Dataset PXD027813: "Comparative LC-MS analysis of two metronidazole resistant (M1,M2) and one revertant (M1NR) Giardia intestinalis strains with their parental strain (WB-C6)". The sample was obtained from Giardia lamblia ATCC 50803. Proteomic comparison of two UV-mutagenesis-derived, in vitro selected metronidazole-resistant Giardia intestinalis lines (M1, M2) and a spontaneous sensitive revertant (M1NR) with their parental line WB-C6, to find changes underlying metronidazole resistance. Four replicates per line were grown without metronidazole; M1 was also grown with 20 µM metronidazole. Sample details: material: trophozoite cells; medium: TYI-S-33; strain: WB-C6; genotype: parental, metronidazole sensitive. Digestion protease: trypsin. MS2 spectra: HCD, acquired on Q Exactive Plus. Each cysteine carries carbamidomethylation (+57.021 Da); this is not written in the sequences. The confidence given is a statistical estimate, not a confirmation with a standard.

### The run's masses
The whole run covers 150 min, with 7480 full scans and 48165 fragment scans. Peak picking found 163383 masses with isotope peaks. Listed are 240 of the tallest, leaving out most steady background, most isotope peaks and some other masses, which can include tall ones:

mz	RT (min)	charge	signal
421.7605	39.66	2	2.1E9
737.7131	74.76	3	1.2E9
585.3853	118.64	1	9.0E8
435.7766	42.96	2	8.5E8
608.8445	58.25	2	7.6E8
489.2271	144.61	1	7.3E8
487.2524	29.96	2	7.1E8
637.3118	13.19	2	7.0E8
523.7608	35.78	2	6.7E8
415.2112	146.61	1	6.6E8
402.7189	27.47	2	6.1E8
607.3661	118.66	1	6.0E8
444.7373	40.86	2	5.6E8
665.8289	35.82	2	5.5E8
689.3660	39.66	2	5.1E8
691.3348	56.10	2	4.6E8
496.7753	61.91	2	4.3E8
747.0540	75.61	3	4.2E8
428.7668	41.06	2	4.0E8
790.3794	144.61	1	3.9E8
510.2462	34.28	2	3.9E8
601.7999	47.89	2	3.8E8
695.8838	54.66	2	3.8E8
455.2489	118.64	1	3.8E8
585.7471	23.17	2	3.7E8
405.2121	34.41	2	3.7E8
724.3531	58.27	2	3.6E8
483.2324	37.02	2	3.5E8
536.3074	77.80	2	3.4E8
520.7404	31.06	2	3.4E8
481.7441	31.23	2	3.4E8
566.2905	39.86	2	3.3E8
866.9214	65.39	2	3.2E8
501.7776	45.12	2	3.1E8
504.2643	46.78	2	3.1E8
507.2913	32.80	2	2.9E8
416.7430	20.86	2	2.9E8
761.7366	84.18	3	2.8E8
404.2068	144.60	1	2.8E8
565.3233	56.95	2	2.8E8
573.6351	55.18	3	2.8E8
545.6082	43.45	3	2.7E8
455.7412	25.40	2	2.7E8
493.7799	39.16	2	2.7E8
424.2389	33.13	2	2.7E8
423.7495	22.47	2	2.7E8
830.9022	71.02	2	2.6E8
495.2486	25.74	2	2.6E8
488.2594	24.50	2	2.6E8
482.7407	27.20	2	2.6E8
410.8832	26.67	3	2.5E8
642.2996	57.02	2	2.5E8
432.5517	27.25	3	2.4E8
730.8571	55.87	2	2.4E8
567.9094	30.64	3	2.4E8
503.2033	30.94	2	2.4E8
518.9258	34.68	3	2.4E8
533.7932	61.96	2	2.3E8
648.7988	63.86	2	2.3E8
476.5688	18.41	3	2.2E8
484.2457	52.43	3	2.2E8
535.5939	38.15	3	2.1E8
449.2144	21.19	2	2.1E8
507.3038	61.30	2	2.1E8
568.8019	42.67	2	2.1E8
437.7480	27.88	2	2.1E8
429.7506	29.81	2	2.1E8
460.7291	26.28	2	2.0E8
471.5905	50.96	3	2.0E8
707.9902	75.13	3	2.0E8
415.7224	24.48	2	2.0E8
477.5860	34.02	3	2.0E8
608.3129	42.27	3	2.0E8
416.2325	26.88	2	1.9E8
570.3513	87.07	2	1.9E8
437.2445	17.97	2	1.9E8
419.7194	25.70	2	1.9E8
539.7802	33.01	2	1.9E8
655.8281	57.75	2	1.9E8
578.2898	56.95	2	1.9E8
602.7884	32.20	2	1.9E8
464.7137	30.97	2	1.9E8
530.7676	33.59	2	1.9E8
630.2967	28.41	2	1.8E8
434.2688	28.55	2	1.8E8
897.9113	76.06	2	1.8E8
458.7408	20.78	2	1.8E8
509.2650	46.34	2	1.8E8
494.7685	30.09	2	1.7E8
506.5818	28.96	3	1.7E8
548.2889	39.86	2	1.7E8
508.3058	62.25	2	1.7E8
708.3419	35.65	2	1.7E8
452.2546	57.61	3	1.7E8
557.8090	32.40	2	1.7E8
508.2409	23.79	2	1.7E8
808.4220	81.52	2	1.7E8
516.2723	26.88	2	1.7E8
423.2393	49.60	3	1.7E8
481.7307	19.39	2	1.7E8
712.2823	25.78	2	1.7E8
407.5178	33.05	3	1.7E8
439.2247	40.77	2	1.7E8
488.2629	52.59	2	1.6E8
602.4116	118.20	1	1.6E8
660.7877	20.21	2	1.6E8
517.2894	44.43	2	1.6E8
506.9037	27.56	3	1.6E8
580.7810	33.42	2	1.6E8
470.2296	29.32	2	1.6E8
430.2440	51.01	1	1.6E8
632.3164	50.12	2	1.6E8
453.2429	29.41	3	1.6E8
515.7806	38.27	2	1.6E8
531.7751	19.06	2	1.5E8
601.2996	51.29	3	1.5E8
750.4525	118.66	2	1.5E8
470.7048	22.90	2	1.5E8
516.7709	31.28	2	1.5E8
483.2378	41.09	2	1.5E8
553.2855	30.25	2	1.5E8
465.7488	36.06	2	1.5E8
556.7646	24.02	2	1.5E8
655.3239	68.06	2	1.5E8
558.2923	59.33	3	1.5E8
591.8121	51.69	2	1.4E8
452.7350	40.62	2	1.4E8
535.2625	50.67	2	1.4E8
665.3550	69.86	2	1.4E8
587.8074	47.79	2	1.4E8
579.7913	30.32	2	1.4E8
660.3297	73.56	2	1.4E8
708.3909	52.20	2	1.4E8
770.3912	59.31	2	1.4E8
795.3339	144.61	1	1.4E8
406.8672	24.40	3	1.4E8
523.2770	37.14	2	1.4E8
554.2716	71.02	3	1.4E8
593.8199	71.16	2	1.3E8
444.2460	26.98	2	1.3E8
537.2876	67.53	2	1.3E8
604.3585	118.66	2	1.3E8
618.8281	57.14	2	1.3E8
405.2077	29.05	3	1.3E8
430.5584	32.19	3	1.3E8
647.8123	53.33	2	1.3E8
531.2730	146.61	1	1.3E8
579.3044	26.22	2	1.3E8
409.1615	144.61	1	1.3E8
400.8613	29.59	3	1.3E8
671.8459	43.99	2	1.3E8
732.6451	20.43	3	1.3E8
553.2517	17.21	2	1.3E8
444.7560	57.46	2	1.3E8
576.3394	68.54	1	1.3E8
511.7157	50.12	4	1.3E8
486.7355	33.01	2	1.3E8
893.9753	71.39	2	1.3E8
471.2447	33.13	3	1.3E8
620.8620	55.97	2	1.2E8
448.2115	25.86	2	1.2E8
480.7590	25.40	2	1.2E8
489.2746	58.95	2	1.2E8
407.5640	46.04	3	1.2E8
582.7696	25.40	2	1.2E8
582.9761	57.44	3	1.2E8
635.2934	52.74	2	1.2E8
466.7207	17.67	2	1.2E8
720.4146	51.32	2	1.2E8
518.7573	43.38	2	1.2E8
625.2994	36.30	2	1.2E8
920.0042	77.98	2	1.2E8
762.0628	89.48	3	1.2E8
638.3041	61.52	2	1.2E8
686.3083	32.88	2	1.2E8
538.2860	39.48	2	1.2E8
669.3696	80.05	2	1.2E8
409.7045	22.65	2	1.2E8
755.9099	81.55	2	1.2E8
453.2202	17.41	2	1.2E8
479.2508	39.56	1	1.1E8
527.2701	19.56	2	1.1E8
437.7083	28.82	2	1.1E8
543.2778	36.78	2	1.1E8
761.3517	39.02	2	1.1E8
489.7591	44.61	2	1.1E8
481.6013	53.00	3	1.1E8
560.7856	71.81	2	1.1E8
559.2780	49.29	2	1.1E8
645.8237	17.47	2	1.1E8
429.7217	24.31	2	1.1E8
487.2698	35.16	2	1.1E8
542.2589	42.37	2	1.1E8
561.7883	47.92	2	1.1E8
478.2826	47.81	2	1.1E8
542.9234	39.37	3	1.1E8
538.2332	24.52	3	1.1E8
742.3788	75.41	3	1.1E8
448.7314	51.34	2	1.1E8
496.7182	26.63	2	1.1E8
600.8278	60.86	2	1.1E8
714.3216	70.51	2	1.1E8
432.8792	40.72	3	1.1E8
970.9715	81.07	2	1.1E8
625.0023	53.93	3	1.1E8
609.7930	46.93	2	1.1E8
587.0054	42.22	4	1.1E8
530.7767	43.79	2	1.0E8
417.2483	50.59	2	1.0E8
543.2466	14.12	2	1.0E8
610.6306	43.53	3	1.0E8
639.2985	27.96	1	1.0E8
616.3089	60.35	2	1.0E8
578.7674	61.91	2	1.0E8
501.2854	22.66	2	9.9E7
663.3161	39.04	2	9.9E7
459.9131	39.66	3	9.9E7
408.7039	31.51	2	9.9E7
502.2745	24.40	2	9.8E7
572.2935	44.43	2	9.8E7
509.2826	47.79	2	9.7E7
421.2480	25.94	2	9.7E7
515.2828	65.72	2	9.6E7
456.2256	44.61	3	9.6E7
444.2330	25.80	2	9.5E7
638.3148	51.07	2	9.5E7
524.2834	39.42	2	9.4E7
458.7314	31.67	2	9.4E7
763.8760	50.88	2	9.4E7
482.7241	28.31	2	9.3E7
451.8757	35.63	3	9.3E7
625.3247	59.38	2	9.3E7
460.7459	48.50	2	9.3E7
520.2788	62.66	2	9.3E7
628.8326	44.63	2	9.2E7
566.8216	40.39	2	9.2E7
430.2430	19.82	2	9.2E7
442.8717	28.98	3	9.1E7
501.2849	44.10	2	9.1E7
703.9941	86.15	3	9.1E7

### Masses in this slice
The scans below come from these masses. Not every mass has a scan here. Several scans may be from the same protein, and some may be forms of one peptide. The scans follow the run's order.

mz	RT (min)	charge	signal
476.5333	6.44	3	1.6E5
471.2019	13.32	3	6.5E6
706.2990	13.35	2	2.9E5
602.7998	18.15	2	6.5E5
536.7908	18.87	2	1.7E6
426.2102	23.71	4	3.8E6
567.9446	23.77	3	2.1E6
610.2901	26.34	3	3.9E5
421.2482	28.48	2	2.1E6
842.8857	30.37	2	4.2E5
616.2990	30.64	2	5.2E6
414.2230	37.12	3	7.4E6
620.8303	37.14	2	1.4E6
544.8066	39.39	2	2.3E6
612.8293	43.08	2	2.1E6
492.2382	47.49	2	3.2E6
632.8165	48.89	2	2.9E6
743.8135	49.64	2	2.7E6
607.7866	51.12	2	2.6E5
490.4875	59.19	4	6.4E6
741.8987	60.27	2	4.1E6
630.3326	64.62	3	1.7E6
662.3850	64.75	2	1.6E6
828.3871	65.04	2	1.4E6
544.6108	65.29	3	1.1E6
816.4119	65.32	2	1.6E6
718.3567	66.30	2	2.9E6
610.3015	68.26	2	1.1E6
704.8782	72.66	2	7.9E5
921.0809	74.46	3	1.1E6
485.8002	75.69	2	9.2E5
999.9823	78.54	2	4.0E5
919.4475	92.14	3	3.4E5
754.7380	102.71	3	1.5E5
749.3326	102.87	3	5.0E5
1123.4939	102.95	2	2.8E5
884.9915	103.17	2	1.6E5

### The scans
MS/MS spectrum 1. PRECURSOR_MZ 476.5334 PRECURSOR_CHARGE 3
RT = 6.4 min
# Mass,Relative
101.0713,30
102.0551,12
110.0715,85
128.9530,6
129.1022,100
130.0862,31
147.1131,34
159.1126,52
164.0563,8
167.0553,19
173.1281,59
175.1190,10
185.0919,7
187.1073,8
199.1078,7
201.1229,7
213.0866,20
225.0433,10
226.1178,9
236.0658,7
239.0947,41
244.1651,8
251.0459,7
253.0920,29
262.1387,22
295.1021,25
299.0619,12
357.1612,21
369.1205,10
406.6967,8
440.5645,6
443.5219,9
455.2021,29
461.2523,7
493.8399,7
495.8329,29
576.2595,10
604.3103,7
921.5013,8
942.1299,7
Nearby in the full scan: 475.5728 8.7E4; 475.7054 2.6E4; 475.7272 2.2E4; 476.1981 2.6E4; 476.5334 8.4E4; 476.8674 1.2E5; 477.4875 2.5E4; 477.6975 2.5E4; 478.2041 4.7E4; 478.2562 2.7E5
Fragment matches:
147.11: y1 +K
262.14: y2 +D
576.26: y5 +NAE
357.16: y6^2 +H
406.70: y7^2 +V
253.09: b2 +DH
129.10: y1-H2O
130.09: y1-NH3
455.20: precursor-CH4SO^3
102.06: imm E
110.07: imm H
Proposed peptides:
  DHM(ox)SEVHNAEDK: 99%

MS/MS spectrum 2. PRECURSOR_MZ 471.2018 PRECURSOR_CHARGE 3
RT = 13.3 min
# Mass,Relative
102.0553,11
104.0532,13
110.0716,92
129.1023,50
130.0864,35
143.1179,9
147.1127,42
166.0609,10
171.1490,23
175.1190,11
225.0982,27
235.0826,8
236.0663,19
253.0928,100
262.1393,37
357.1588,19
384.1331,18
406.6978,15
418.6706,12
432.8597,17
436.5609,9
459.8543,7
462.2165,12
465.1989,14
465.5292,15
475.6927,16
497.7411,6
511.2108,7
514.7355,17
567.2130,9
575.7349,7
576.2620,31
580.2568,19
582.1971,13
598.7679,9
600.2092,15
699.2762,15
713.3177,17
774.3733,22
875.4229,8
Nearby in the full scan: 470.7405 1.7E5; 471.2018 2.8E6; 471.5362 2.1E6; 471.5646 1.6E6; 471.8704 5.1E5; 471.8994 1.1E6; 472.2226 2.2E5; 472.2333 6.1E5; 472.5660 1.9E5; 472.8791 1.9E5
Against scan 1, this peptide measures about 15.99 Da lighter. The peaks in common include scan 1's b2, y1, y2, y5 and y7^2.
Fragment matches:
147.11: y1 +K
262.14: y2 +D
462.22: y4 +AE
576.26: y5 +N
713.32: y6 +H
406.70: y7^2 +V
514.74: y9^2 +SE
580.26: y10^2 +M
432.86: y11^3 +H
253.09: b2 +DH
384.13: b3 +M
600.21: b5 +SE
699.28: b6 +V
418.67: b7^2 +H
475.69: b8^2 +N
511.21: b9^2 +A
575.73: b10^2 +E
129.10: y1-H2O
130.09: y1-NH3
235.08: b2-H2O
582.20: b5-H2O
567.21: b10-NH3^2
225.10: a2
465.20: precursor-H2O^3
465.53: precursor-NH3^3
102.06: imm E
104.05: imm M
110.07: imm H
Proposed peptides:
  DHMSEVHNAEDK: 99%

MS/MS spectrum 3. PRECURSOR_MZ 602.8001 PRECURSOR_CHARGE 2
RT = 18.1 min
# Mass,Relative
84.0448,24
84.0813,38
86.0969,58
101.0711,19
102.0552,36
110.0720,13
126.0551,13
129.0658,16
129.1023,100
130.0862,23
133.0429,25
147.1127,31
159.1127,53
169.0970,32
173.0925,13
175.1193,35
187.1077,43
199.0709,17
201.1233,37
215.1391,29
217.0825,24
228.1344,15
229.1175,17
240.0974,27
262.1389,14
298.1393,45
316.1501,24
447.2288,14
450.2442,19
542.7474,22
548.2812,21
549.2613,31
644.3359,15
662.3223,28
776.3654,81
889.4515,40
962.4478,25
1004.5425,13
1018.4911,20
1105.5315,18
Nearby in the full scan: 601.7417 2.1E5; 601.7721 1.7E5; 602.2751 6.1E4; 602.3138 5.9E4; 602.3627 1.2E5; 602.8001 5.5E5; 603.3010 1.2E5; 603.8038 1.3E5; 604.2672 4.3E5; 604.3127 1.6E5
Fragment matches:
175.12: y1 +R
447.23: y4 +NAS
548.28: y5 +T
662.32: y6 +N
776.37: y7 +N
889.45: y8 +L
1018.49: y9 +E
1105.53: y10 +S
187.11: b2 +VS
316.15: b3 +E
169.10: b2-H2O
298.14: b3-H2O
159.11: a2
199.07: int SE-H2O
217.08: int SE
228.13: int LN
84.04: imm E-H2O
86.10: imm L/I
102.06: imm E
Proposed peptides:
  VSELNNTNASR: 99%

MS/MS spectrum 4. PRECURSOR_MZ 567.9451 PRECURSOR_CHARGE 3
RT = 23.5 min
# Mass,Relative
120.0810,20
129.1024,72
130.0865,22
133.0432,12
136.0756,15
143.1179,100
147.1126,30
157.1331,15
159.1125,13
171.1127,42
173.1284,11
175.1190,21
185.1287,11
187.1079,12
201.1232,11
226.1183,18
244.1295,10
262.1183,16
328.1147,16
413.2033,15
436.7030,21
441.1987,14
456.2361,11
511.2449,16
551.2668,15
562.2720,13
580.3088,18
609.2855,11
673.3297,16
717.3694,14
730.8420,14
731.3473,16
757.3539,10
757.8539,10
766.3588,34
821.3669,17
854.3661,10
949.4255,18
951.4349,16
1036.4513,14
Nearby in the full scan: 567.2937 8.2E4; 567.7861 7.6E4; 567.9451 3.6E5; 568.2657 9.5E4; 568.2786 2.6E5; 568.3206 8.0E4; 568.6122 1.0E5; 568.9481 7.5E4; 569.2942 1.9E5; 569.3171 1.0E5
Fragment matches:
147.11: y1 +K
580.31: y5
717.37: y6 +H
609.29: y10^2
673.33: y11^2 +K
730.84: y12^2 +D
766.36: y13^2 +A
511.24: y13^3
171.11: b2 +GL
129.10: y1-H2O
130.09: y1-NH3
757.35: y13-H2O^2
757.85: y13-NH3^2
143.12: a2
562.27: precursor-NH3^3
157.13: int LA-CO
185.13: int LA
244.13: int DK
262.12: int NF
120.08: imm F
731.35: y12^2 isotope
Proposed peptides:
  GLADKDEQQHTANFK: 99%

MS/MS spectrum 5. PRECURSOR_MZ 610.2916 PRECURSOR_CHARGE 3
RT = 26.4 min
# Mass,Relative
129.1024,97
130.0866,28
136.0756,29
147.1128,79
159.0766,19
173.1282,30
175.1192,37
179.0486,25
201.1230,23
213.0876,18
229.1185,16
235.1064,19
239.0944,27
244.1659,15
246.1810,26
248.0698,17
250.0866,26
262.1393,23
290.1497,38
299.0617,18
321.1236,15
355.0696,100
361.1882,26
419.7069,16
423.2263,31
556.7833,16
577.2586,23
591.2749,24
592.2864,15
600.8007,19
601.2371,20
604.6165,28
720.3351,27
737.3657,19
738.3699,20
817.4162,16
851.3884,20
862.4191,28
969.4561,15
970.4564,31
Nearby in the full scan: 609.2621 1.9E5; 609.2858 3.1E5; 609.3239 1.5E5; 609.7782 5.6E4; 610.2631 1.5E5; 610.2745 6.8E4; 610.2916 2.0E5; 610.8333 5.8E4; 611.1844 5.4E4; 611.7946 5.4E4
Fragment matches:
147.11: y1 +K
246.18: y2 +V
862.42: y8
419.71: b8^2
577.26: b11^2 +EAD
129.10: y1-H2O
130.09: y1-NH3
604.62: precursor-NH3^3
Proposed peptides:
  KGTEAVDHEADVDSEVK: 85%
  anything else: 15%

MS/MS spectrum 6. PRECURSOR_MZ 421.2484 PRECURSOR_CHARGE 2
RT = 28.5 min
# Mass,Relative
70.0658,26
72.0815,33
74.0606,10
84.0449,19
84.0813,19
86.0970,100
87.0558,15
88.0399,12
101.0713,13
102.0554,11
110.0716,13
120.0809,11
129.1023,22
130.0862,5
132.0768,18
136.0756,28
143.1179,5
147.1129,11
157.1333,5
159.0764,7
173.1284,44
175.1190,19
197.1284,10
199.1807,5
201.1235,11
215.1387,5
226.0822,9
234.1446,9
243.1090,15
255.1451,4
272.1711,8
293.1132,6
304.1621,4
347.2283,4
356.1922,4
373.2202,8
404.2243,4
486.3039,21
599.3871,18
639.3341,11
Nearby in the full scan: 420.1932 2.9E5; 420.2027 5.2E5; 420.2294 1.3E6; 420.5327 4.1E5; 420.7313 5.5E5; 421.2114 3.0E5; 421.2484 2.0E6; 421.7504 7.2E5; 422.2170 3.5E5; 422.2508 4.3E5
Fragment matches:
175.12: y1 +R
272.17: y2 +P
373.22: y3 +T
486.30: y4 +L
599.39: y5 +L
243.11: b2 +NQ
356.19: b3 +L
255.15: y2-NH3
226.08: b2-NH3
87.06: a1
197.13: int LT-H2O
215.14: int LT
70.07: imm P
74.06: imm T
84.04: imm Q-NH3
86.10: imm L/I
101.07: imm Q
Proposed peptides:
  NQLLTPR: 99%

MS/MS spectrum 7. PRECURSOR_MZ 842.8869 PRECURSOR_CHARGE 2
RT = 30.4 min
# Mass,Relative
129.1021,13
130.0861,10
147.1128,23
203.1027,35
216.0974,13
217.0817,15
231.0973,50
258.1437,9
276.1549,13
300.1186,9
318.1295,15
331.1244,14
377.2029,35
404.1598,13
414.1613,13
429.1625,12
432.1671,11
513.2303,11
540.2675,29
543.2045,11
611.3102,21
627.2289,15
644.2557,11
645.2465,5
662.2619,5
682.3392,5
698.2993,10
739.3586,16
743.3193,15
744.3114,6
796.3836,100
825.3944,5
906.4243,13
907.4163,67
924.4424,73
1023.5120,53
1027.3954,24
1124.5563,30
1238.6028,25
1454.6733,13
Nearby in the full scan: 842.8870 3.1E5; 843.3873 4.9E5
Fragment matches:
147.11: y1 +K
276.15: y2 +E
377.20: y3 +T
540.27: y4 +Y
682.34: y6 +AA
739.36: y7 +G
796.38: y8 +G
924.44: y9 +Q
1023.51: y10 +V
1124.56: y11 +T
1238.60: y12 +N
1454.67: y14 +SE
231.10: b2 +TE
318.13: b3 +S
662.26: b6 +ENT
129.10: y1-H2O
130.09: y1-NH3
258.14: y2-H2O
906.42: y9-H2O
907.42: y9-NH3
300.12: b3-H2O
429.16: b4-H2O
543.20: b5-H2O
644.26: b6-H2O
743.32: b7-H2O
744.31: b7-NH3
203.10: a2
216.10: int NT
217.08: int ES
331.12: int SEN
Proposed peptides:
  TESENTVQGGAAYTEK: 99%

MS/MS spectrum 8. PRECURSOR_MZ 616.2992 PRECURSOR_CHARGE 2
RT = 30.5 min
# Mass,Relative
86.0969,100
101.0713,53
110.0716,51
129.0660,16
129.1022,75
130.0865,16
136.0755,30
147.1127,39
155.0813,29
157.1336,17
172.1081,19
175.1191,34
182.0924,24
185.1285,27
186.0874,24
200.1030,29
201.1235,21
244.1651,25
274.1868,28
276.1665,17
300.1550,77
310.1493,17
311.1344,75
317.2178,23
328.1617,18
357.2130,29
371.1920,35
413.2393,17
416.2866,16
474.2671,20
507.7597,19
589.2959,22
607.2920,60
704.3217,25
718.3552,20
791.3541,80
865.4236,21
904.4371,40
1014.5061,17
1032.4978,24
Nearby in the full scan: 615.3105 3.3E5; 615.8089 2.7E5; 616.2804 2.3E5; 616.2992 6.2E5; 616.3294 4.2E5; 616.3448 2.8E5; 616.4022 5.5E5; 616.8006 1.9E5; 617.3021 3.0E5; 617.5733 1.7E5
Fragment matches:
175.12: y1 +R
274.19: y2 +V
474.27: y4 +AE
589.30: y5 +D
704.32: y6 +D
791.35: y7 +S
904.44: y8 +L
1032.50: y9 +Q
200.10: b2 +QA
328.16: b3 +Q
182.09: b2-H2O
310.15: b3-H2O
311.13: b3-NH3
101.07: a1
172.11: a2
607.29: precursor-H2O^2
201.12: int LS
300.16: int AEV
86.10: imm L/I
Proposed peptides:
  QAQLSDDAEVR: 99%

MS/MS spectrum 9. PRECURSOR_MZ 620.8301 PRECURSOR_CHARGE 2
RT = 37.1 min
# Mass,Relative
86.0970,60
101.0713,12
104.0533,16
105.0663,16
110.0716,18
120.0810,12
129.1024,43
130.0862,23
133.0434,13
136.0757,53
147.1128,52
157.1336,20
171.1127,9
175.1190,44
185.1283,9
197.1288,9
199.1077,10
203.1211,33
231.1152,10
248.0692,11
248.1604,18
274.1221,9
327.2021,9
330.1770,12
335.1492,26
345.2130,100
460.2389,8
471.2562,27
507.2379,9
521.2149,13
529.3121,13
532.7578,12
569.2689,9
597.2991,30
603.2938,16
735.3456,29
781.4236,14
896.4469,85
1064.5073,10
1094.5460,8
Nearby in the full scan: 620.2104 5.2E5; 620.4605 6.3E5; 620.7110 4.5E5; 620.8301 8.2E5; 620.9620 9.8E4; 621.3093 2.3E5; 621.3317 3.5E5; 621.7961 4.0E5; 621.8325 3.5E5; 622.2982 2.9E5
Fragment matches:
147.11: y1 +K
248.16: y2 +T
345.21: y3 +P
460.24: y4 +D
471.26: y8^2
185.13: b2 +AL
781.42: b7
896.45: b8 +D
1094.55: b10 +PT
129.10: y1-H2O
130.09: y1-NH3
327.20: y3-H2O
157.13: a2
171.11: int PT-CO
199.11: int PT
86.10: imm L/I
Proposed peptides:
  ALDIRPDDPTK: 98%

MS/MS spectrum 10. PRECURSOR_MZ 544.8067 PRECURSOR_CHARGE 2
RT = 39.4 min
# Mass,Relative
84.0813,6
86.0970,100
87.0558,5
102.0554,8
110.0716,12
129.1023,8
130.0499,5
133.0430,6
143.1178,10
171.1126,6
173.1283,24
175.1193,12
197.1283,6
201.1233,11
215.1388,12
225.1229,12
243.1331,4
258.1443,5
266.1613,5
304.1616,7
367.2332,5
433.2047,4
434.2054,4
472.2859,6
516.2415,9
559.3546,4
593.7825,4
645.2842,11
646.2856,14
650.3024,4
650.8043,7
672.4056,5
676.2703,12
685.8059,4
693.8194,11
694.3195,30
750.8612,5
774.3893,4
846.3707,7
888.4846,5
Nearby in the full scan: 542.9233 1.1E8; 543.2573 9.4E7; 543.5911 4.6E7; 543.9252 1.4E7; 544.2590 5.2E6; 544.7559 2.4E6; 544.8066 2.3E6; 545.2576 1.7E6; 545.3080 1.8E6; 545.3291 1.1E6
Fragment matches:
175.12: y1 +R
559.35: y5
888.48: y8 +NSQ
201.12: b2 +SL
173.13: a2
86.10: imm L/I
87.06: imm N
Proposed peptides:
  SLNSQLVTAR: 90%

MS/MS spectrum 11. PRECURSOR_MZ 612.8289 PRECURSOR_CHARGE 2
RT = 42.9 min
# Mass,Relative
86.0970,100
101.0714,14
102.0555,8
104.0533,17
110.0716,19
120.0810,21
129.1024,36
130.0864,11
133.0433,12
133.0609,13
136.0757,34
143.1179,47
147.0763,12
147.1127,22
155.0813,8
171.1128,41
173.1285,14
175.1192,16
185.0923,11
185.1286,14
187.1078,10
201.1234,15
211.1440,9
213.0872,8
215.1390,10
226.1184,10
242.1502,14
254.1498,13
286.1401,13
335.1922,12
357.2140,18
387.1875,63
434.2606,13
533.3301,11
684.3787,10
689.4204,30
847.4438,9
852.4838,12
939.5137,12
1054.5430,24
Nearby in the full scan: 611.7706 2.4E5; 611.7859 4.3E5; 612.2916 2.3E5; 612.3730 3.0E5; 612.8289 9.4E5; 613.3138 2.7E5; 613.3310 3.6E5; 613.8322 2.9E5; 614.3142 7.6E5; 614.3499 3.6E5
Fragment matches:
147.11: y1 +K
335.19: y3 +TS
434.26: y4 +V
533.33: y5 +V
689.42: y7 +GV
852.48: y8 +Y
939.51: y9 +S
1054.54: y10 +D
171.11: b2 +VA
286.14: b3 +D
129.10: y1-H2O
130.09: y1-NH3
143.12: a2
136.08: imm Y
Proposed peptides:
  VADSYGVVVTSK: 99%

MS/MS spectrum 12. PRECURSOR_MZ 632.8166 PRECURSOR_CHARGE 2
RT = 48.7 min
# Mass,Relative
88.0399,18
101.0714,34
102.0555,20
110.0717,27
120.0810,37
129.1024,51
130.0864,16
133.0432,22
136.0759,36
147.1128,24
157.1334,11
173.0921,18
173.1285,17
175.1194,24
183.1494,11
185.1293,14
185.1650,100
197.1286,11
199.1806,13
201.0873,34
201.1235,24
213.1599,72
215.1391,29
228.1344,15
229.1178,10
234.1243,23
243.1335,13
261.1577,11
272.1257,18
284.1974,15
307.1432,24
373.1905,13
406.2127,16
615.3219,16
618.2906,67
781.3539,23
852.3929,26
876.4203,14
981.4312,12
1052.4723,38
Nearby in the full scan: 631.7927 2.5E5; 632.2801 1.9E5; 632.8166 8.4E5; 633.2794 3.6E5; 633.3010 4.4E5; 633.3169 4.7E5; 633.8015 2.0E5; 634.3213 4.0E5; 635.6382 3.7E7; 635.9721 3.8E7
Fragment matches:
147.11: y1 +K
307.14: y2 +C
406.21: y3 +V
618.29: y5 +PD
781.35: y6 +Y
852.39: y7 +A
981.43: y8 +E
1052.47: y9 +A
213.16: b2 +VL
284.20: b3 +A
129.10: y1-H2O
130.09: y1-NH3
185.17: a2
157.13: int LA-CO
173.09: int AE-CO
185.13: int LA
201.09: int AE
272.13: int AEA
88.04: imm D
102.06: imm E
133.04: imm C(cam)
136.08: imm Y
Proposed peptides:
  VLAEAYPDVCK: 99%

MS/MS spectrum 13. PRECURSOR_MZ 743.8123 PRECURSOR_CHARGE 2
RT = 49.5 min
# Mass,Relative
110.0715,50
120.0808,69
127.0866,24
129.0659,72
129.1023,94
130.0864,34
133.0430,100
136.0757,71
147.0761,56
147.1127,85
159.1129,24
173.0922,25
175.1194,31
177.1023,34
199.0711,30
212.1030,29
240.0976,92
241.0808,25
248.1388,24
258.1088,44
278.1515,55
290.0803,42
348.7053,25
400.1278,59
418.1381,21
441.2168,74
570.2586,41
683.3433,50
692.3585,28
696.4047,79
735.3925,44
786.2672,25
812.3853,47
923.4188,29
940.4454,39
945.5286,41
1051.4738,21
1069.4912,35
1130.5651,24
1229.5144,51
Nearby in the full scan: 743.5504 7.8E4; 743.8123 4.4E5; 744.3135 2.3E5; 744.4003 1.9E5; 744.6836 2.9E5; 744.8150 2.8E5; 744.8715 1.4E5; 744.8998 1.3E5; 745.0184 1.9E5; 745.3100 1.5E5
Fragment matches:
147.11: y1 +K
278.15: y2 +M
441.22: y3 +Y
570.26: y4 +E
683.34: y5 +L
812.39: y6 +E
940.45: y7 +Q
1069.49: y8 +E
1229.51: y9 +C
258.11: b2 +EQ
418.14: b3 +C
129.10: y1-H2O
130.09: y1-NH3
923.42: y7-NH3
1051.47: y8-H2O
240.10: b2-H2O
241.08: b2-NH3
400.13: b3-H2O
786.27: b6-H2O
290.08: int CE
133.04: imm C(cam)
136.08: imm Y
Proposed peptides:
  EQCEQELEYMK: 99%

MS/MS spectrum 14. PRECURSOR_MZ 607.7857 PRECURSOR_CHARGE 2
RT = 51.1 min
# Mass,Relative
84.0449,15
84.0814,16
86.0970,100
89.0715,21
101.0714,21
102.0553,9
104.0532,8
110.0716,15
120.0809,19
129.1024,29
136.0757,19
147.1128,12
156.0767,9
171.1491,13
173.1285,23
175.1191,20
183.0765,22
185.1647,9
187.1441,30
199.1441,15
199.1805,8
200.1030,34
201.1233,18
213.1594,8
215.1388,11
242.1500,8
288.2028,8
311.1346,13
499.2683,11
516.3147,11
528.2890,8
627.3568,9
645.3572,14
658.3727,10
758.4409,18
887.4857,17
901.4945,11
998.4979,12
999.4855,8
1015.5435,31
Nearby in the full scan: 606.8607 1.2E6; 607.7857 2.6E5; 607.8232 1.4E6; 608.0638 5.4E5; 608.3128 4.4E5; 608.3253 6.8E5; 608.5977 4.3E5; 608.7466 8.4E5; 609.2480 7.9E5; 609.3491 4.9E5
Compared with scan 8, the neutral mass is about 17.03 Da lighter. Shared peaks include scan 8's y1. Shifted by that mass: that scan's b2 to 183.08, b3 to 311.13.
Fragment matches:
175.12: y1 +R
183.08: b2 +(pyro)-QA
311.13: b3 +Q
84.04: a1
86.10: imm L/I
101.07: imm Q
102.06: imm E
Proposed peptides:
  (pyro)-QAQLSDDAEVR: 90%

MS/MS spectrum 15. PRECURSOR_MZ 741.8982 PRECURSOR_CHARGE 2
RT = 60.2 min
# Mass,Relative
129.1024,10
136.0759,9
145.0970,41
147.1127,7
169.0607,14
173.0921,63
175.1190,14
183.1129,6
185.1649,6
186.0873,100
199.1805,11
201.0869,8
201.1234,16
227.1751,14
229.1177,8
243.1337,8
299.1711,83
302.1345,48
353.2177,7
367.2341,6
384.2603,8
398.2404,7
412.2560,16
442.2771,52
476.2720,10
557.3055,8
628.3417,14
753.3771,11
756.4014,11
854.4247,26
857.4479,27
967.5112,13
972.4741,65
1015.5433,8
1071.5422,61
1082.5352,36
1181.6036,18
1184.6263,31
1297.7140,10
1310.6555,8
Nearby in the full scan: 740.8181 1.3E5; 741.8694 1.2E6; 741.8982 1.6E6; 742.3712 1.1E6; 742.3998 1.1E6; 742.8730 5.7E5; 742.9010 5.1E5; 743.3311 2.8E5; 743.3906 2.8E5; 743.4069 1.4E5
Fragment matches:
175.12: y1 +R
442.28: y4 +GPI
557.31: y5 +D
628.34: y6 +A
756.40: y7 +Q
857.45: y8 +T
972.47: y9 +D
1071.54: y10 +V
1184.63: y11 +L
1297.71: y12 +L
186.09: b2 +GQ
299.17: b3 +L
412.26: b4 +L
169.06: b2-NH3
384.26: a4
199.18: int LL-CO
227.18: int LL
Proposed peptides:
  GQLLVDTQADGPIR: 99%

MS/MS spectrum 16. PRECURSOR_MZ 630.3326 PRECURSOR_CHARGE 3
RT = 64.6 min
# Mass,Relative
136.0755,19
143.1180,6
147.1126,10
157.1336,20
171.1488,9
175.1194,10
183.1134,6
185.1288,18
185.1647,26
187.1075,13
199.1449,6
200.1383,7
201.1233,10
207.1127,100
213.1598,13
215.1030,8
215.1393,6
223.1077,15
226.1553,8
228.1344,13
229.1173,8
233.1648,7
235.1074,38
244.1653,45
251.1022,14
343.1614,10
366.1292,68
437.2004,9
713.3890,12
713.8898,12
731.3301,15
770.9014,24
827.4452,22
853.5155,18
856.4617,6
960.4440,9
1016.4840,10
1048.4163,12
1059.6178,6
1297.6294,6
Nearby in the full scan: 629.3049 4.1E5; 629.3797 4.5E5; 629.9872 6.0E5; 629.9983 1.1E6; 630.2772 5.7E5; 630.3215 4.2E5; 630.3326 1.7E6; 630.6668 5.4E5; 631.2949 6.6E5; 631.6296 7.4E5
Fragment matches:
147.11: y1 +K
244.17: y2 +P
853.52: y8
713.39: y14^2
770.90: y15^2 +D
827.45: y16^2 +L
235.11: b2 +SF
226.16: y2-H2O
207.11: a2
713.89: y14^2 isotope
Proposed peptides:
  SFLDSGDGQKPTIANIPK selected as M+1: 90%

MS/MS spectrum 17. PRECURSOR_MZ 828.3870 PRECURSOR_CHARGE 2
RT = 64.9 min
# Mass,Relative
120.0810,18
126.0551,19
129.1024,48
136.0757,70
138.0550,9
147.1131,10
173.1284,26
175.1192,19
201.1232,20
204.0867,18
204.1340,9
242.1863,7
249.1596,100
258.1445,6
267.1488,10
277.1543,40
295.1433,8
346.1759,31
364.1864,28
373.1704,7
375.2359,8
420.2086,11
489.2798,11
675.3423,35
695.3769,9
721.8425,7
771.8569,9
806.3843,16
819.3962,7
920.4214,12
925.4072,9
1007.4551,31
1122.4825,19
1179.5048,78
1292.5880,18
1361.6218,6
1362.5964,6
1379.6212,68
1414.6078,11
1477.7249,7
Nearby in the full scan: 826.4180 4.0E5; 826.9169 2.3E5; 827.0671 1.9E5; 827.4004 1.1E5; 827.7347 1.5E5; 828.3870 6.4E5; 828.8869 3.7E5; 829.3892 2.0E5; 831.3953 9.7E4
Fragment matches:
175.12: y1 +R
375.24: y3 +SL
489.28: y4 +N
675.34: y6 +GE
806.38: y7 +M
920.42: y8 +N
1007.46: y9 +S
1122.48: y10 +D
1179.50: y11 +G
1292.59: y12 +L
1379.62: y13 +S
277.15: b2 +YI
364.19: b3 +S
1361.62: y13-H2O
1362.60: y13-NH3
346.18: b3-H2O
249.16: a2
173.13: int IS-CO
201.12: int IS
258.14: int SLG
373.17: int SLGD
136.08: imm Y
Proposed peptides:
  YISLGDSNMGENSLR: 99%

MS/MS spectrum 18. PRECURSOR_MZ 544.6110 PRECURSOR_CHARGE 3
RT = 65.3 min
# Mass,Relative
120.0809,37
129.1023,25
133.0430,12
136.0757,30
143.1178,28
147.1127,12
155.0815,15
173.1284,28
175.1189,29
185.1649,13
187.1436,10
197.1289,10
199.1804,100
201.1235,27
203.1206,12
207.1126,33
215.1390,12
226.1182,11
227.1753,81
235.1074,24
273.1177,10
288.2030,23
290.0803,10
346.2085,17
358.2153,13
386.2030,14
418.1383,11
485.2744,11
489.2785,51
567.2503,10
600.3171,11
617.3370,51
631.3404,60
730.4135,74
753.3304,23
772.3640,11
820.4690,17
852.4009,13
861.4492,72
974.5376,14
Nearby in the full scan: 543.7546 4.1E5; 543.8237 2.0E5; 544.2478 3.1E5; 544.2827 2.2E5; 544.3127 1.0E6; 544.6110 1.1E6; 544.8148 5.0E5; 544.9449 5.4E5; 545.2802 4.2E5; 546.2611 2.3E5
Fragment matches:
175.12: y1 +R
489.28: y4 +SLN
617.34: y5 +Q
201.12: b2 +LS
386.20: b4 +NA
485.27: b5 +V
173.13: a2
273.12: int SNA
418.14: int CEQ
133.04: imm C(cam)
Proposed peptides:
  LSNAVCEQLQSLNR: 99%

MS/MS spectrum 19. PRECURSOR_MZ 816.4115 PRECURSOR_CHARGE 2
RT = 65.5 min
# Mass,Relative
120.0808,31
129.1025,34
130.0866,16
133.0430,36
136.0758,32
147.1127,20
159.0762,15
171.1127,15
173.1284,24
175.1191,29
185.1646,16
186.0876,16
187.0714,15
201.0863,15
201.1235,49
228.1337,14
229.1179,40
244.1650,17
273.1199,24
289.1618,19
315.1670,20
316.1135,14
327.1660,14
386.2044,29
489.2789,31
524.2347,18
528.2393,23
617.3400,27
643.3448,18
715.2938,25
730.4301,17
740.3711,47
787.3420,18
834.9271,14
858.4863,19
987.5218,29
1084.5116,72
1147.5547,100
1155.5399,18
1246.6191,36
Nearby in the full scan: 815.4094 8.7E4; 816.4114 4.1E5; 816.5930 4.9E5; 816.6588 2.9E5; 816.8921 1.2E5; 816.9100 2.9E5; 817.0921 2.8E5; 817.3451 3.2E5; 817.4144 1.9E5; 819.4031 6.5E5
The same neutral mass as scan 18, in a different charge state and at about the same time. Recurring here: scan 18's b2, b4, y1, y4 and y5.
Fragment matches:
175.12: y1 +R
289.16: y2 +N
489.28: y4 +SL
617.34: y5 +Q
730.43: y6 +L
858.49: y7 +Q
987.52: y8 +E
1147.55: y9 +C
1246.62: y10 +V
201.12: b2 +LS
315.17: b3 +N
386.20: b4 +A
173.13: a2
171.11: int AV
186.09: int NA
228.13: int LN
273.12: int SNA
133.04: imm C(cam)
Proposed peptides:
  LSNAVCEQLQSLNR: 99%

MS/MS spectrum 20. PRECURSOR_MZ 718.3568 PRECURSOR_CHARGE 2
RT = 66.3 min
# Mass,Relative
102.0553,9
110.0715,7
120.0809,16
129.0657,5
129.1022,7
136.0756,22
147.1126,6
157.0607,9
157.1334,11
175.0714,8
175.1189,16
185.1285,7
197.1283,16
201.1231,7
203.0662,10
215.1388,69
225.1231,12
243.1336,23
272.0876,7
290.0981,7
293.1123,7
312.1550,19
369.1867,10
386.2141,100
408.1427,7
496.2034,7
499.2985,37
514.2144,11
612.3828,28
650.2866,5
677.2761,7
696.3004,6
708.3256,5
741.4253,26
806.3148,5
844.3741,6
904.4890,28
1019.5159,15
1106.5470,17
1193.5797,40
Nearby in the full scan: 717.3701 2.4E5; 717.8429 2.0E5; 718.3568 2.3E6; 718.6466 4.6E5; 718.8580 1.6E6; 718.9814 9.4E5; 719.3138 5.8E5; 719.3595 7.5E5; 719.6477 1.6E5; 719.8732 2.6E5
Fragment matches:
175.12: y1 +R
386.21: y3 +PN
499.30: y4 +L
612.38: y5 +L
741.43: y6 +E
904.49: y7 +Y
1019.52: y8 +D
1106.55: y9 +S
1193.58: y10 +S
243.13: b2 +EL
369.19: y3-NH3
225.12: b2-H2O
312.16: b3-H2O
514.21: b5-H2O
677.28: b6-H2O
806.31: b7-H2O
102.06: a1
215.14: a2
157.06: int SS-H2O
175.07: int SS
201.12: int LS
203.07: int SD
272.09: int SSD-H2O
290.10: int SSD
293.11: int YE
408.14: int DYE
136.08: imm Y
Proposed peptides:
  ELSSDYELLPNR: 99%

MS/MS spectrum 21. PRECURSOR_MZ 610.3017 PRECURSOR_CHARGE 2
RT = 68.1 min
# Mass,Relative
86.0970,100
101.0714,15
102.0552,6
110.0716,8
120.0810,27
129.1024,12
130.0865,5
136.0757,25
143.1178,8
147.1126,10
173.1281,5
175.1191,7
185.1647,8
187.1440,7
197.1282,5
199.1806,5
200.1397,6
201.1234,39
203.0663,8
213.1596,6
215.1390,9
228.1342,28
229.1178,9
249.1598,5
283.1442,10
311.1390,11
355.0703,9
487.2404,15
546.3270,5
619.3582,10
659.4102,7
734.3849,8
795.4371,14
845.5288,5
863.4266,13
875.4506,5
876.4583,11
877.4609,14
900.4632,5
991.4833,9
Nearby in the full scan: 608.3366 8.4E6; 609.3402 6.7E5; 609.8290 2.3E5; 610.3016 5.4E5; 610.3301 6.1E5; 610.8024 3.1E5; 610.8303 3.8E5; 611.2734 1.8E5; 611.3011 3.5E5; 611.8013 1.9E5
Fragment matches:
619.36: y5
734.38: y6 +D
863.43: y7 +E
991.48: y8 +Q
229.12: b2 +DI
487.24: y8-H2O^2
201.12: a2
203.07: int DS
86.10: imm L/I
101.07: imm Q
102.06: imm E
120.08: imm F
Proposed peptides:
  DIQEDSRPFL: 80%
  anything else: 20%

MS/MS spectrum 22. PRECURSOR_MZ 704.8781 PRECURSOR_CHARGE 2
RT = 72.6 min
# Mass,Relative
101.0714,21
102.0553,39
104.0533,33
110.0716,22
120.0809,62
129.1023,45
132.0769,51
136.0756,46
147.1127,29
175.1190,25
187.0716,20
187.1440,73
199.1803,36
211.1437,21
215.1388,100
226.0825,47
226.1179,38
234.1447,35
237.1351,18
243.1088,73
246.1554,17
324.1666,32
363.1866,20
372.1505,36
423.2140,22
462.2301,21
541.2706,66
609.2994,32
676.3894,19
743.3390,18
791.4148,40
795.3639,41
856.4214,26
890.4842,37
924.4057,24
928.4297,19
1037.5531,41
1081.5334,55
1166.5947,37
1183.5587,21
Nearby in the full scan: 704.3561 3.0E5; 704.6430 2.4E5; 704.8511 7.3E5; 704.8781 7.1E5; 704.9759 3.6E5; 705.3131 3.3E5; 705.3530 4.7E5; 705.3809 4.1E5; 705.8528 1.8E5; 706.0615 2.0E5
Fragment matches:
147.11: y1 +K
234.14: y2 +S
743.34: y6
856.42: y7 +L
1081.53: y9 +PQ
541.27: y9^2
215.14: b2 +TI
129.10: y1-H2O
187.14: a2
101.07: imm Q
136.08: imm Y
Proposed peptides:
  TILPQLSYCVSK: 99%

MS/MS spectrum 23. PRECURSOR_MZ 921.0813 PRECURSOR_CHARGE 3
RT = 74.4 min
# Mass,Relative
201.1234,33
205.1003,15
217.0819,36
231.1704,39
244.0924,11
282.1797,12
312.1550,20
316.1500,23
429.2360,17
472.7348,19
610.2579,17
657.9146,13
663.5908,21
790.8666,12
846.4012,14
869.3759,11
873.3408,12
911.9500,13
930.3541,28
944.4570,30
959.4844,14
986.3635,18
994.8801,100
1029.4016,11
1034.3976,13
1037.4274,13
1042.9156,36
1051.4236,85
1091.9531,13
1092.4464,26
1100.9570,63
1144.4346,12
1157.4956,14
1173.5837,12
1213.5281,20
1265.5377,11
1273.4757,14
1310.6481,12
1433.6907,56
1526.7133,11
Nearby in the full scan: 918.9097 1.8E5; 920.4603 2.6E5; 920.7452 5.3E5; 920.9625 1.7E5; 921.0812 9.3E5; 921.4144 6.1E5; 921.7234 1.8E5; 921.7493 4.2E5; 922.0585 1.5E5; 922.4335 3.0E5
Fragment matches:
231.17: y2 +VI
610.26: b6
869.38: b9 +TGT
1029.40: b10 +C
1144.43: b11 +D
1273.48: b12 +E
873.34: b16^2
930.35: b17^2 +N
994.88: b18^2 +E
1051.42: b19^2 +L
1100.96: b20^2 +V
1157.50: b21^2 +I
1265.54: b23^2 +SE
429.24: y4-H2O
986.36: b18-NH3^2
1042.92: b19-NH3^2
1091.95: b20-H2O^2
1092.45: b20-NH3^2
201.12: int IS
217.08: int DT
244.09: int QD
316.15: int SEV
Proposed peptides:
  GAHTQDTGTCDEKDDNNELVISEVI selected as M+1: 99%

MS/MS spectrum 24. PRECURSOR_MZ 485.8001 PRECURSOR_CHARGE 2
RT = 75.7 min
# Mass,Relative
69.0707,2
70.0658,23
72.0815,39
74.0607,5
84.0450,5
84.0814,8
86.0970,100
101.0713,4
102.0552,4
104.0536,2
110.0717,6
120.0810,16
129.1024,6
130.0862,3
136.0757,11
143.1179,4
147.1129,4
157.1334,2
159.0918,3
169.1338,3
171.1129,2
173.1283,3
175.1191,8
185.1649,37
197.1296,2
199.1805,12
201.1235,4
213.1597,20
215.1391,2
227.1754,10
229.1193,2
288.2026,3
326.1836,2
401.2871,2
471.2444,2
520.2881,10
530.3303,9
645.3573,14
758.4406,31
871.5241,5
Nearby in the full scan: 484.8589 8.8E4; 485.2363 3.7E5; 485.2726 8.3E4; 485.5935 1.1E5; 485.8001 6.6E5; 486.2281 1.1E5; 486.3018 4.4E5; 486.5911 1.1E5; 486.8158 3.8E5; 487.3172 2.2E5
Fragment matches:
175.12: y1 +R
288.20: y2 +I
401.29: y3 +I
530.33: y4 +E
645.36: y5 +D
758.44: y6 +L
871.52: y7 +L
213.16: b2 +VL
185.16: a2
199.18: int LL-CO
201.12: int LD-CO
227.18: int LL
229.12: int LD
471.24: int LLDE
72.08: imm V
84.05: imm E-H2O
86.10: imm L/I
102.06: imm E
Proposed peptides:
  VLLDEIIR: 99%

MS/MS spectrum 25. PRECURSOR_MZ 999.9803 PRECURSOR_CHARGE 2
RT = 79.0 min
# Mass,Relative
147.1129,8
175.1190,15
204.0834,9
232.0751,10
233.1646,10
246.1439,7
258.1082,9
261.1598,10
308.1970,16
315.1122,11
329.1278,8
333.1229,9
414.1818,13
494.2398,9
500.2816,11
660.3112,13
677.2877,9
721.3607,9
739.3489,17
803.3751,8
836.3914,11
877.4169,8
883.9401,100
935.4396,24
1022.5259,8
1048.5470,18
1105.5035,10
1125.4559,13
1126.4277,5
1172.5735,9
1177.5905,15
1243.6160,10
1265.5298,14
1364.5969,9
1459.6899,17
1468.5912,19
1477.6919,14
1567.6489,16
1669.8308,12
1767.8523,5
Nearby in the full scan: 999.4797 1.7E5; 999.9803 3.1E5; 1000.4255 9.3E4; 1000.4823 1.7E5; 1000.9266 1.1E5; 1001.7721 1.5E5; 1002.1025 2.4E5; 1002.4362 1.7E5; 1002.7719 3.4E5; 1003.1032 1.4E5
Fragment matches:
175.12: y1 +R
500.28: y4 +PID
660.31: y5 +C
1172.57: y10
1243.62: y11 +A
1459.69: y13 +SE
1669.83: y15 +PI
883.94: y16^2 +P
232.08: b2 +CA
329.13: b3 +P
204.08: a2
308.20: int PPI
Proposed peptides:
  CAPPISEAANDLVCPIDR selected as M+1: 90%

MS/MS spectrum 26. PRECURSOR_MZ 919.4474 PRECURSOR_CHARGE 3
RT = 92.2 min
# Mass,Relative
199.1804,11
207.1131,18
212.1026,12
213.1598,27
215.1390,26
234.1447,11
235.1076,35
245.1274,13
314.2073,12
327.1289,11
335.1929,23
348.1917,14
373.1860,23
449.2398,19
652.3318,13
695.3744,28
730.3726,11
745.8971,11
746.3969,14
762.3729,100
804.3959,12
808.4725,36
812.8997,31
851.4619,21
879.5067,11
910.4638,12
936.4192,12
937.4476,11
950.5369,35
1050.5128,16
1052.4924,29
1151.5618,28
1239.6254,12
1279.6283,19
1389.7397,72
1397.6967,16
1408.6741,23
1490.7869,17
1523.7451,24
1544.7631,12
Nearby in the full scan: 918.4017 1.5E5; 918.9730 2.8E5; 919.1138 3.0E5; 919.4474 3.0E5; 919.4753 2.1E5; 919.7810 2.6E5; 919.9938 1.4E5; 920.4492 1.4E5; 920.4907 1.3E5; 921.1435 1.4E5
Fragment matches:
808.47: y7
879.51: y8 +A
950.54: y9 +A
1239.63: y11 +CE
1397.70: y13 +SA
1544.76: y14 +F
Proposed peptides:
  SVTSGSDLYSTLFSACEAAPNLTVHK selected as M+1: 60%
  anything else: 40%

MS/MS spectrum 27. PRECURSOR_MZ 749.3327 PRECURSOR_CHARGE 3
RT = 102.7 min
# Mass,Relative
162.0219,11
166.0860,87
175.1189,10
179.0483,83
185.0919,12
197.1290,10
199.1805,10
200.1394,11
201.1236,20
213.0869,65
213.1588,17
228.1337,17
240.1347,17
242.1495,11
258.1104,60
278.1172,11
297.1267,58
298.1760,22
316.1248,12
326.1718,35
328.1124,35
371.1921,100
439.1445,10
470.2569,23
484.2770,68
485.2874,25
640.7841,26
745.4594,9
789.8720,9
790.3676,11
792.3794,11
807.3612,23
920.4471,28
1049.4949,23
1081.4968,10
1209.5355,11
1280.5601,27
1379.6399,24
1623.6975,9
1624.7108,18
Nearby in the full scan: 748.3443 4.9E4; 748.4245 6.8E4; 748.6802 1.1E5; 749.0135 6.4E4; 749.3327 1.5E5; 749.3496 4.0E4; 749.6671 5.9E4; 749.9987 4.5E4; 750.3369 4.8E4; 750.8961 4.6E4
Fragment matches:
166.09: y1 +F
297.13: y2 +M
258.11: b3 +GAE
807.36: b8
920.45: b9 +I
1049.49: b10 +E
1209.54: b11 +C
1280.56: b12 +A
640.78: b12^2
1379.64: b13 +V
1623.70: b15 +ED
326.17: int PDI
328.11: int DPD
1624.71: b15 isotope
Proposed peptides:
  GAEPHSDIIECAVEDPDIMF selected as M+1: 99%

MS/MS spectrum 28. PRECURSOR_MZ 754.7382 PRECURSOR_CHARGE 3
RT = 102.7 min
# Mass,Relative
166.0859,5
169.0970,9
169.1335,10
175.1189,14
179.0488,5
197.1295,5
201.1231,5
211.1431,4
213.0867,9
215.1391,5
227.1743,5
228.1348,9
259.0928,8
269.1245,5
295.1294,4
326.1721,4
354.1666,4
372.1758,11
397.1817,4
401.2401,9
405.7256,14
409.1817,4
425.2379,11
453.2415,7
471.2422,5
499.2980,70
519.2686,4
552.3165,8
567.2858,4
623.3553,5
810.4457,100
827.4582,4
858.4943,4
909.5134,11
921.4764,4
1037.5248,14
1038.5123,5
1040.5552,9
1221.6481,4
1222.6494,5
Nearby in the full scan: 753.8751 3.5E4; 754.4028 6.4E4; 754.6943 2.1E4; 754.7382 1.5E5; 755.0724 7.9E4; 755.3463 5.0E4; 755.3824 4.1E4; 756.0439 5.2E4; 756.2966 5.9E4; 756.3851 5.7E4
Fragment matches:
175.12: y1 +R
499.30: y4 +PLN
810.45: y7 +PVD
405.73: y7^2
909.51: y8 +V
1040.56: y9 +M
259.09: b2 +EE
372.18: b3 +L
471.24: b4 +V
1037.52: b10
1221.65: b12 +LA
354.17: b3-H2O
169.13: int VP-CO
197.13: int VP
211.14: int PL
213.09: int DP
228.13: int VQ
269.12: int PGN
326.17: int DPL
397.18: int QPGN
425.24: int VDPL
552.32: int PGNVAL
1222.65: b12 isotope
Proposed peptides:
  EELVQPGNVALAMVPVDPLNR selected as M+1: 90%

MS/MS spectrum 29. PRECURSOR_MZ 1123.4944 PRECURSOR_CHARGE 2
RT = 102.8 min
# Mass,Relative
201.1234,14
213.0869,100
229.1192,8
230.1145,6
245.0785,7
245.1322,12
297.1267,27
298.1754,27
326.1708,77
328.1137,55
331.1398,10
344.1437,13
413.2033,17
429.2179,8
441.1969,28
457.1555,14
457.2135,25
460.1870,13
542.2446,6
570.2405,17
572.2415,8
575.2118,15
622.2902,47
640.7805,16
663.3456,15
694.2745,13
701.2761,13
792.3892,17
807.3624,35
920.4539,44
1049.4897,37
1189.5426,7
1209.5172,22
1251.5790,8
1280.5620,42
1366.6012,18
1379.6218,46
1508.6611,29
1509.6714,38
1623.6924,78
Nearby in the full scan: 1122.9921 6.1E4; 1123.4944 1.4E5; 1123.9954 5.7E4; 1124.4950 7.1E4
Fragment matches:
297.13: y2 +MF
622.29: y5 +PDI
694.27: b7
807.36: b8 +I
920.45: b9 +I
1049.49: b10 +E
1209.52: b11 +C
1280.56: b12 +A
640.78: b12^2
1379.62: b13 +V
1508.66: b14 +E
1623.69: b15 +D
230.11: a3
201.12: int DI-CO
213.09: int DP
229.12: int DI
245.08: int ED
245.13: int IM
326.17: int PDI
328.11: int DPD
344.14: int VED
441.20: int VEDP
457.16: int EDPD
457.21: int PDIM
460.19: int ECAV
663.35: int PHSDII
1509.67: b14 isotope
Proposed peptides:
  GAEPHSDIIECAVEDPDIMF selected as M+1: 99%

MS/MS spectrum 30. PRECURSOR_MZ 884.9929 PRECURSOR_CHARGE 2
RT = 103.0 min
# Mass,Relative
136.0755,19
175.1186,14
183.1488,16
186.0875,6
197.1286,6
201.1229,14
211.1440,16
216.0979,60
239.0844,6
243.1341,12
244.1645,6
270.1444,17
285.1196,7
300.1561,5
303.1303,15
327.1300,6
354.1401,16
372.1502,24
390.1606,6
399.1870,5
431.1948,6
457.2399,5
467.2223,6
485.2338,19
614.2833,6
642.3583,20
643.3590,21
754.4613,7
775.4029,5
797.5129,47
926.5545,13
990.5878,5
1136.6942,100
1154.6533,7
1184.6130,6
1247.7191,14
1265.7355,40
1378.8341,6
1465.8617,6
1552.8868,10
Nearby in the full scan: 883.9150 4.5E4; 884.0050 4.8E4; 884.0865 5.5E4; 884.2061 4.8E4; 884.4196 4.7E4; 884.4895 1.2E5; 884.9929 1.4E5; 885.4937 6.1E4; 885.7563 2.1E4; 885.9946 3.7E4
Fragment matches:
797.51: y7
926.55: y8 +E
1136.69: y10 +PI
1265.74: y11 +E
1465.86: y13 +SI
1552.89: y14 +S
216.10: b2 +SQ
303.13: b3 +S
390.16: b4 +S
1247.72: y11-H2O
285.12: b3-H2O
372.15: b4-H2O
485.23: b5-H2O
614.28: b6-H2O
183.15: int PI-CO
201.12: int SI
211.14: int PI
243.13: int IE
Proposed peptides:
  SQSSIEPIEPILDVLK selected as M+1: 90%

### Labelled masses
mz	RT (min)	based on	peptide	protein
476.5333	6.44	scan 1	DHM(ox)SEVHNAEDK	Vacuolar protein sorting 22 (A8BDI6)
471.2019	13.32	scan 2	DHMSEVHNAEDK	Vacuolar protein sorting 22 (A8BDI6)
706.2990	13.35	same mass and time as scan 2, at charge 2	DHMSEVHNAEDK	Vacuolar protein sorting 22 (A8BDI6)
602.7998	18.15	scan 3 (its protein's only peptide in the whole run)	VSELNNTNASR	Sec7 family protein (A8BIL0) (rests on one peptide)
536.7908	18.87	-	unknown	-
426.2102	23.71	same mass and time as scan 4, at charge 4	GLADKDEQQHTANFK	Protein phosphatase 2A B' regulatory subunit Wdb1 (A8BAK9)
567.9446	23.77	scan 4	GLADKDEQQHTANFK	Protein phosphatase 2A B' regulatory subunit Wdb1 (A8BAK9)
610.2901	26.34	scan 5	KGTEAVDHEADVDSEVK	protein geranylgeranyltransferase type II (A8BV59)
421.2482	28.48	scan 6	NQLLTPR	Protein phosphatase 2A B' regulatory subunit Wdb1 (A8BAK9)
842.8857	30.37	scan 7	TESENTVQGGAAYTEK	Nuclear pore complex subunit (A8B474)
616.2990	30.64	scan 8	QAQLSDDAEVR	protein geranylgeranyltransferase type II (A8BV59)
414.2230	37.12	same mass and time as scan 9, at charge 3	ALDIRPDDPTK	Vacuolar ATP synthase subunit D (A8BRL1)
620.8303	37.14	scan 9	ALDIRPDDPTK	Vacuolar ATP synthase subunit D (A8BRL1)
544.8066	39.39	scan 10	SLNSQLVTAR	Vacuolar ATP synthase subunit D (A8BRL1)
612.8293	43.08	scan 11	VADSYGVVVTSK	Protein phosphatase 2A B' regulatory subunit Wdb1 (A8BAK9)
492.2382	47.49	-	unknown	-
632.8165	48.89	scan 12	VLAEAYPDVCK	Protein phosphatase 2A B' regulatory subunit Wdb1 (A8BAK9)
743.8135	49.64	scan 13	EQCEQELEYMK	Vacuolar protein sorting 22 (A8BDI6)
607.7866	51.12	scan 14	(pyro)-QAQLSDDAEVR	protein geranylgeranyltransferase type II (A8BV59)
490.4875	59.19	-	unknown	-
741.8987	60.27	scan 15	GQLLVDTQADGPIR	Vacuolar protein sorting 22 (A8BDI6)
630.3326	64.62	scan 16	SFLDSGDGQKPTIANIPK selected as M+1	Protein phosphatase 2A B' regulatory subunit Wdb1 (A8BAK9)
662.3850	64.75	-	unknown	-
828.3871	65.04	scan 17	YISLGDSNMGENSLR	Vacuolar protein sorting 22 (A8BDI6)
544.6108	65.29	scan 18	LSNAVCEQLQSLNR	Vacuolar protein sorting 22 (A8BDI6)
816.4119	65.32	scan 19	LSNAVCEQLQSLNR	Vacuolar protein sorting 22 (A8BDI6)
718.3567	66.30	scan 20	ELSSDYELLPNR	Vacuolar protein sorting 22 (A8BDI6)
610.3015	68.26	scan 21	DIQEDSRPFL (uncertain)	Protein phosphatase 2A B' regulatory subunit Wdb1 (A8BAK9), if the peptide is right
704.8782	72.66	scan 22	TILPQLSYCVSK	Protein phosphatase 2A B' regulatory subunit Wdb1 (A8BAK9)
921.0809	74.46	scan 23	GAHTQDTGTCDEKDDNNELVISEVI selected as M+1	protein geranylgeranyltransferase type II (A8BV59)
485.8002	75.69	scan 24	VLLDEIIR	Nuclear pore complex subunit (A8B474)
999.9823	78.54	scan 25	CAPPISEAANDLVCPIDR selected as M+1	protein geranylgeranyltransferase type II (A8BV59)
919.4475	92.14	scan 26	SVTSGSDLYSTLFSACEAAPNLTVHK selected as M+1 (uncertain)	Vacuolar ATP synthase subunit D (A8BRL1), if the peptide is right
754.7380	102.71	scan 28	EELVQPGNVALAMVPVDPLNR selected as M+1	Protein phosphatase 2A B' regulatory subunit Wdb1 (A8BAK9)
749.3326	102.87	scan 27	GAEPHSDIIECAVEDPDIMF selected as M+1	Vacuolar ATP synthase subunit D (A8BRL1)
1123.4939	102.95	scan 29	GAEPHSDIIECAVEDPDIMF selected as M+1	Vacuolar ATP synthase subunit D (A8BRL1)
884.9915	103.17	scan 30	SQSSIEPIEPILDVLK selected as M+1	Nuclear pore complex subunit (A8B474)

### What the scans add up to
- Scans 1, 2, 13, 15, 17, 18, 19 and 20: 6 peptides of Vacuolar protein sorting 22 (GL50803_0090710, A8BDI6). These scans cover residues 7-20, 43-54, 142-153, 161-175, 204-214 and 217-230 of its 239 residues.
- Scans 4, 6, 11, 12, 16, 22 and 28: 7 peptides of Protein phosphatase 2A B' regulatory subunit Wdb1 (GL50803_0016443, A8BAK9). These scans cover residues 5-37, 280-291, 464-475, 515-525, 677-697 and 741-747 of its 821 residues. Scan 21 may belong here too.
- Scans 5, 8, 14, 23 and 25: 4 peptides of protein geranylgeranyltransferase type II (GL50803_0017082, A8BV59). These scans cover residues 484-501, 628-638, 1055-1071 and 1106-1130 of its 1130 residues.
- Scans 7, 24 and 30: 3 peptides of Nuclear pore complex subunit (GL50803_00112408, A8B474). These scans cover residues 704-719, 946-953 and 1040-1055 of its 1853 residues.
- Scans 9, 10, 27 and 29: 3 peptides of Vacuolar ATP synthase subunit D (GL50803_003678, A8BRL1). These scans cover residues 45-54, 121-131 and 249-268 of its 268 residues. Scan 26 may belong here too.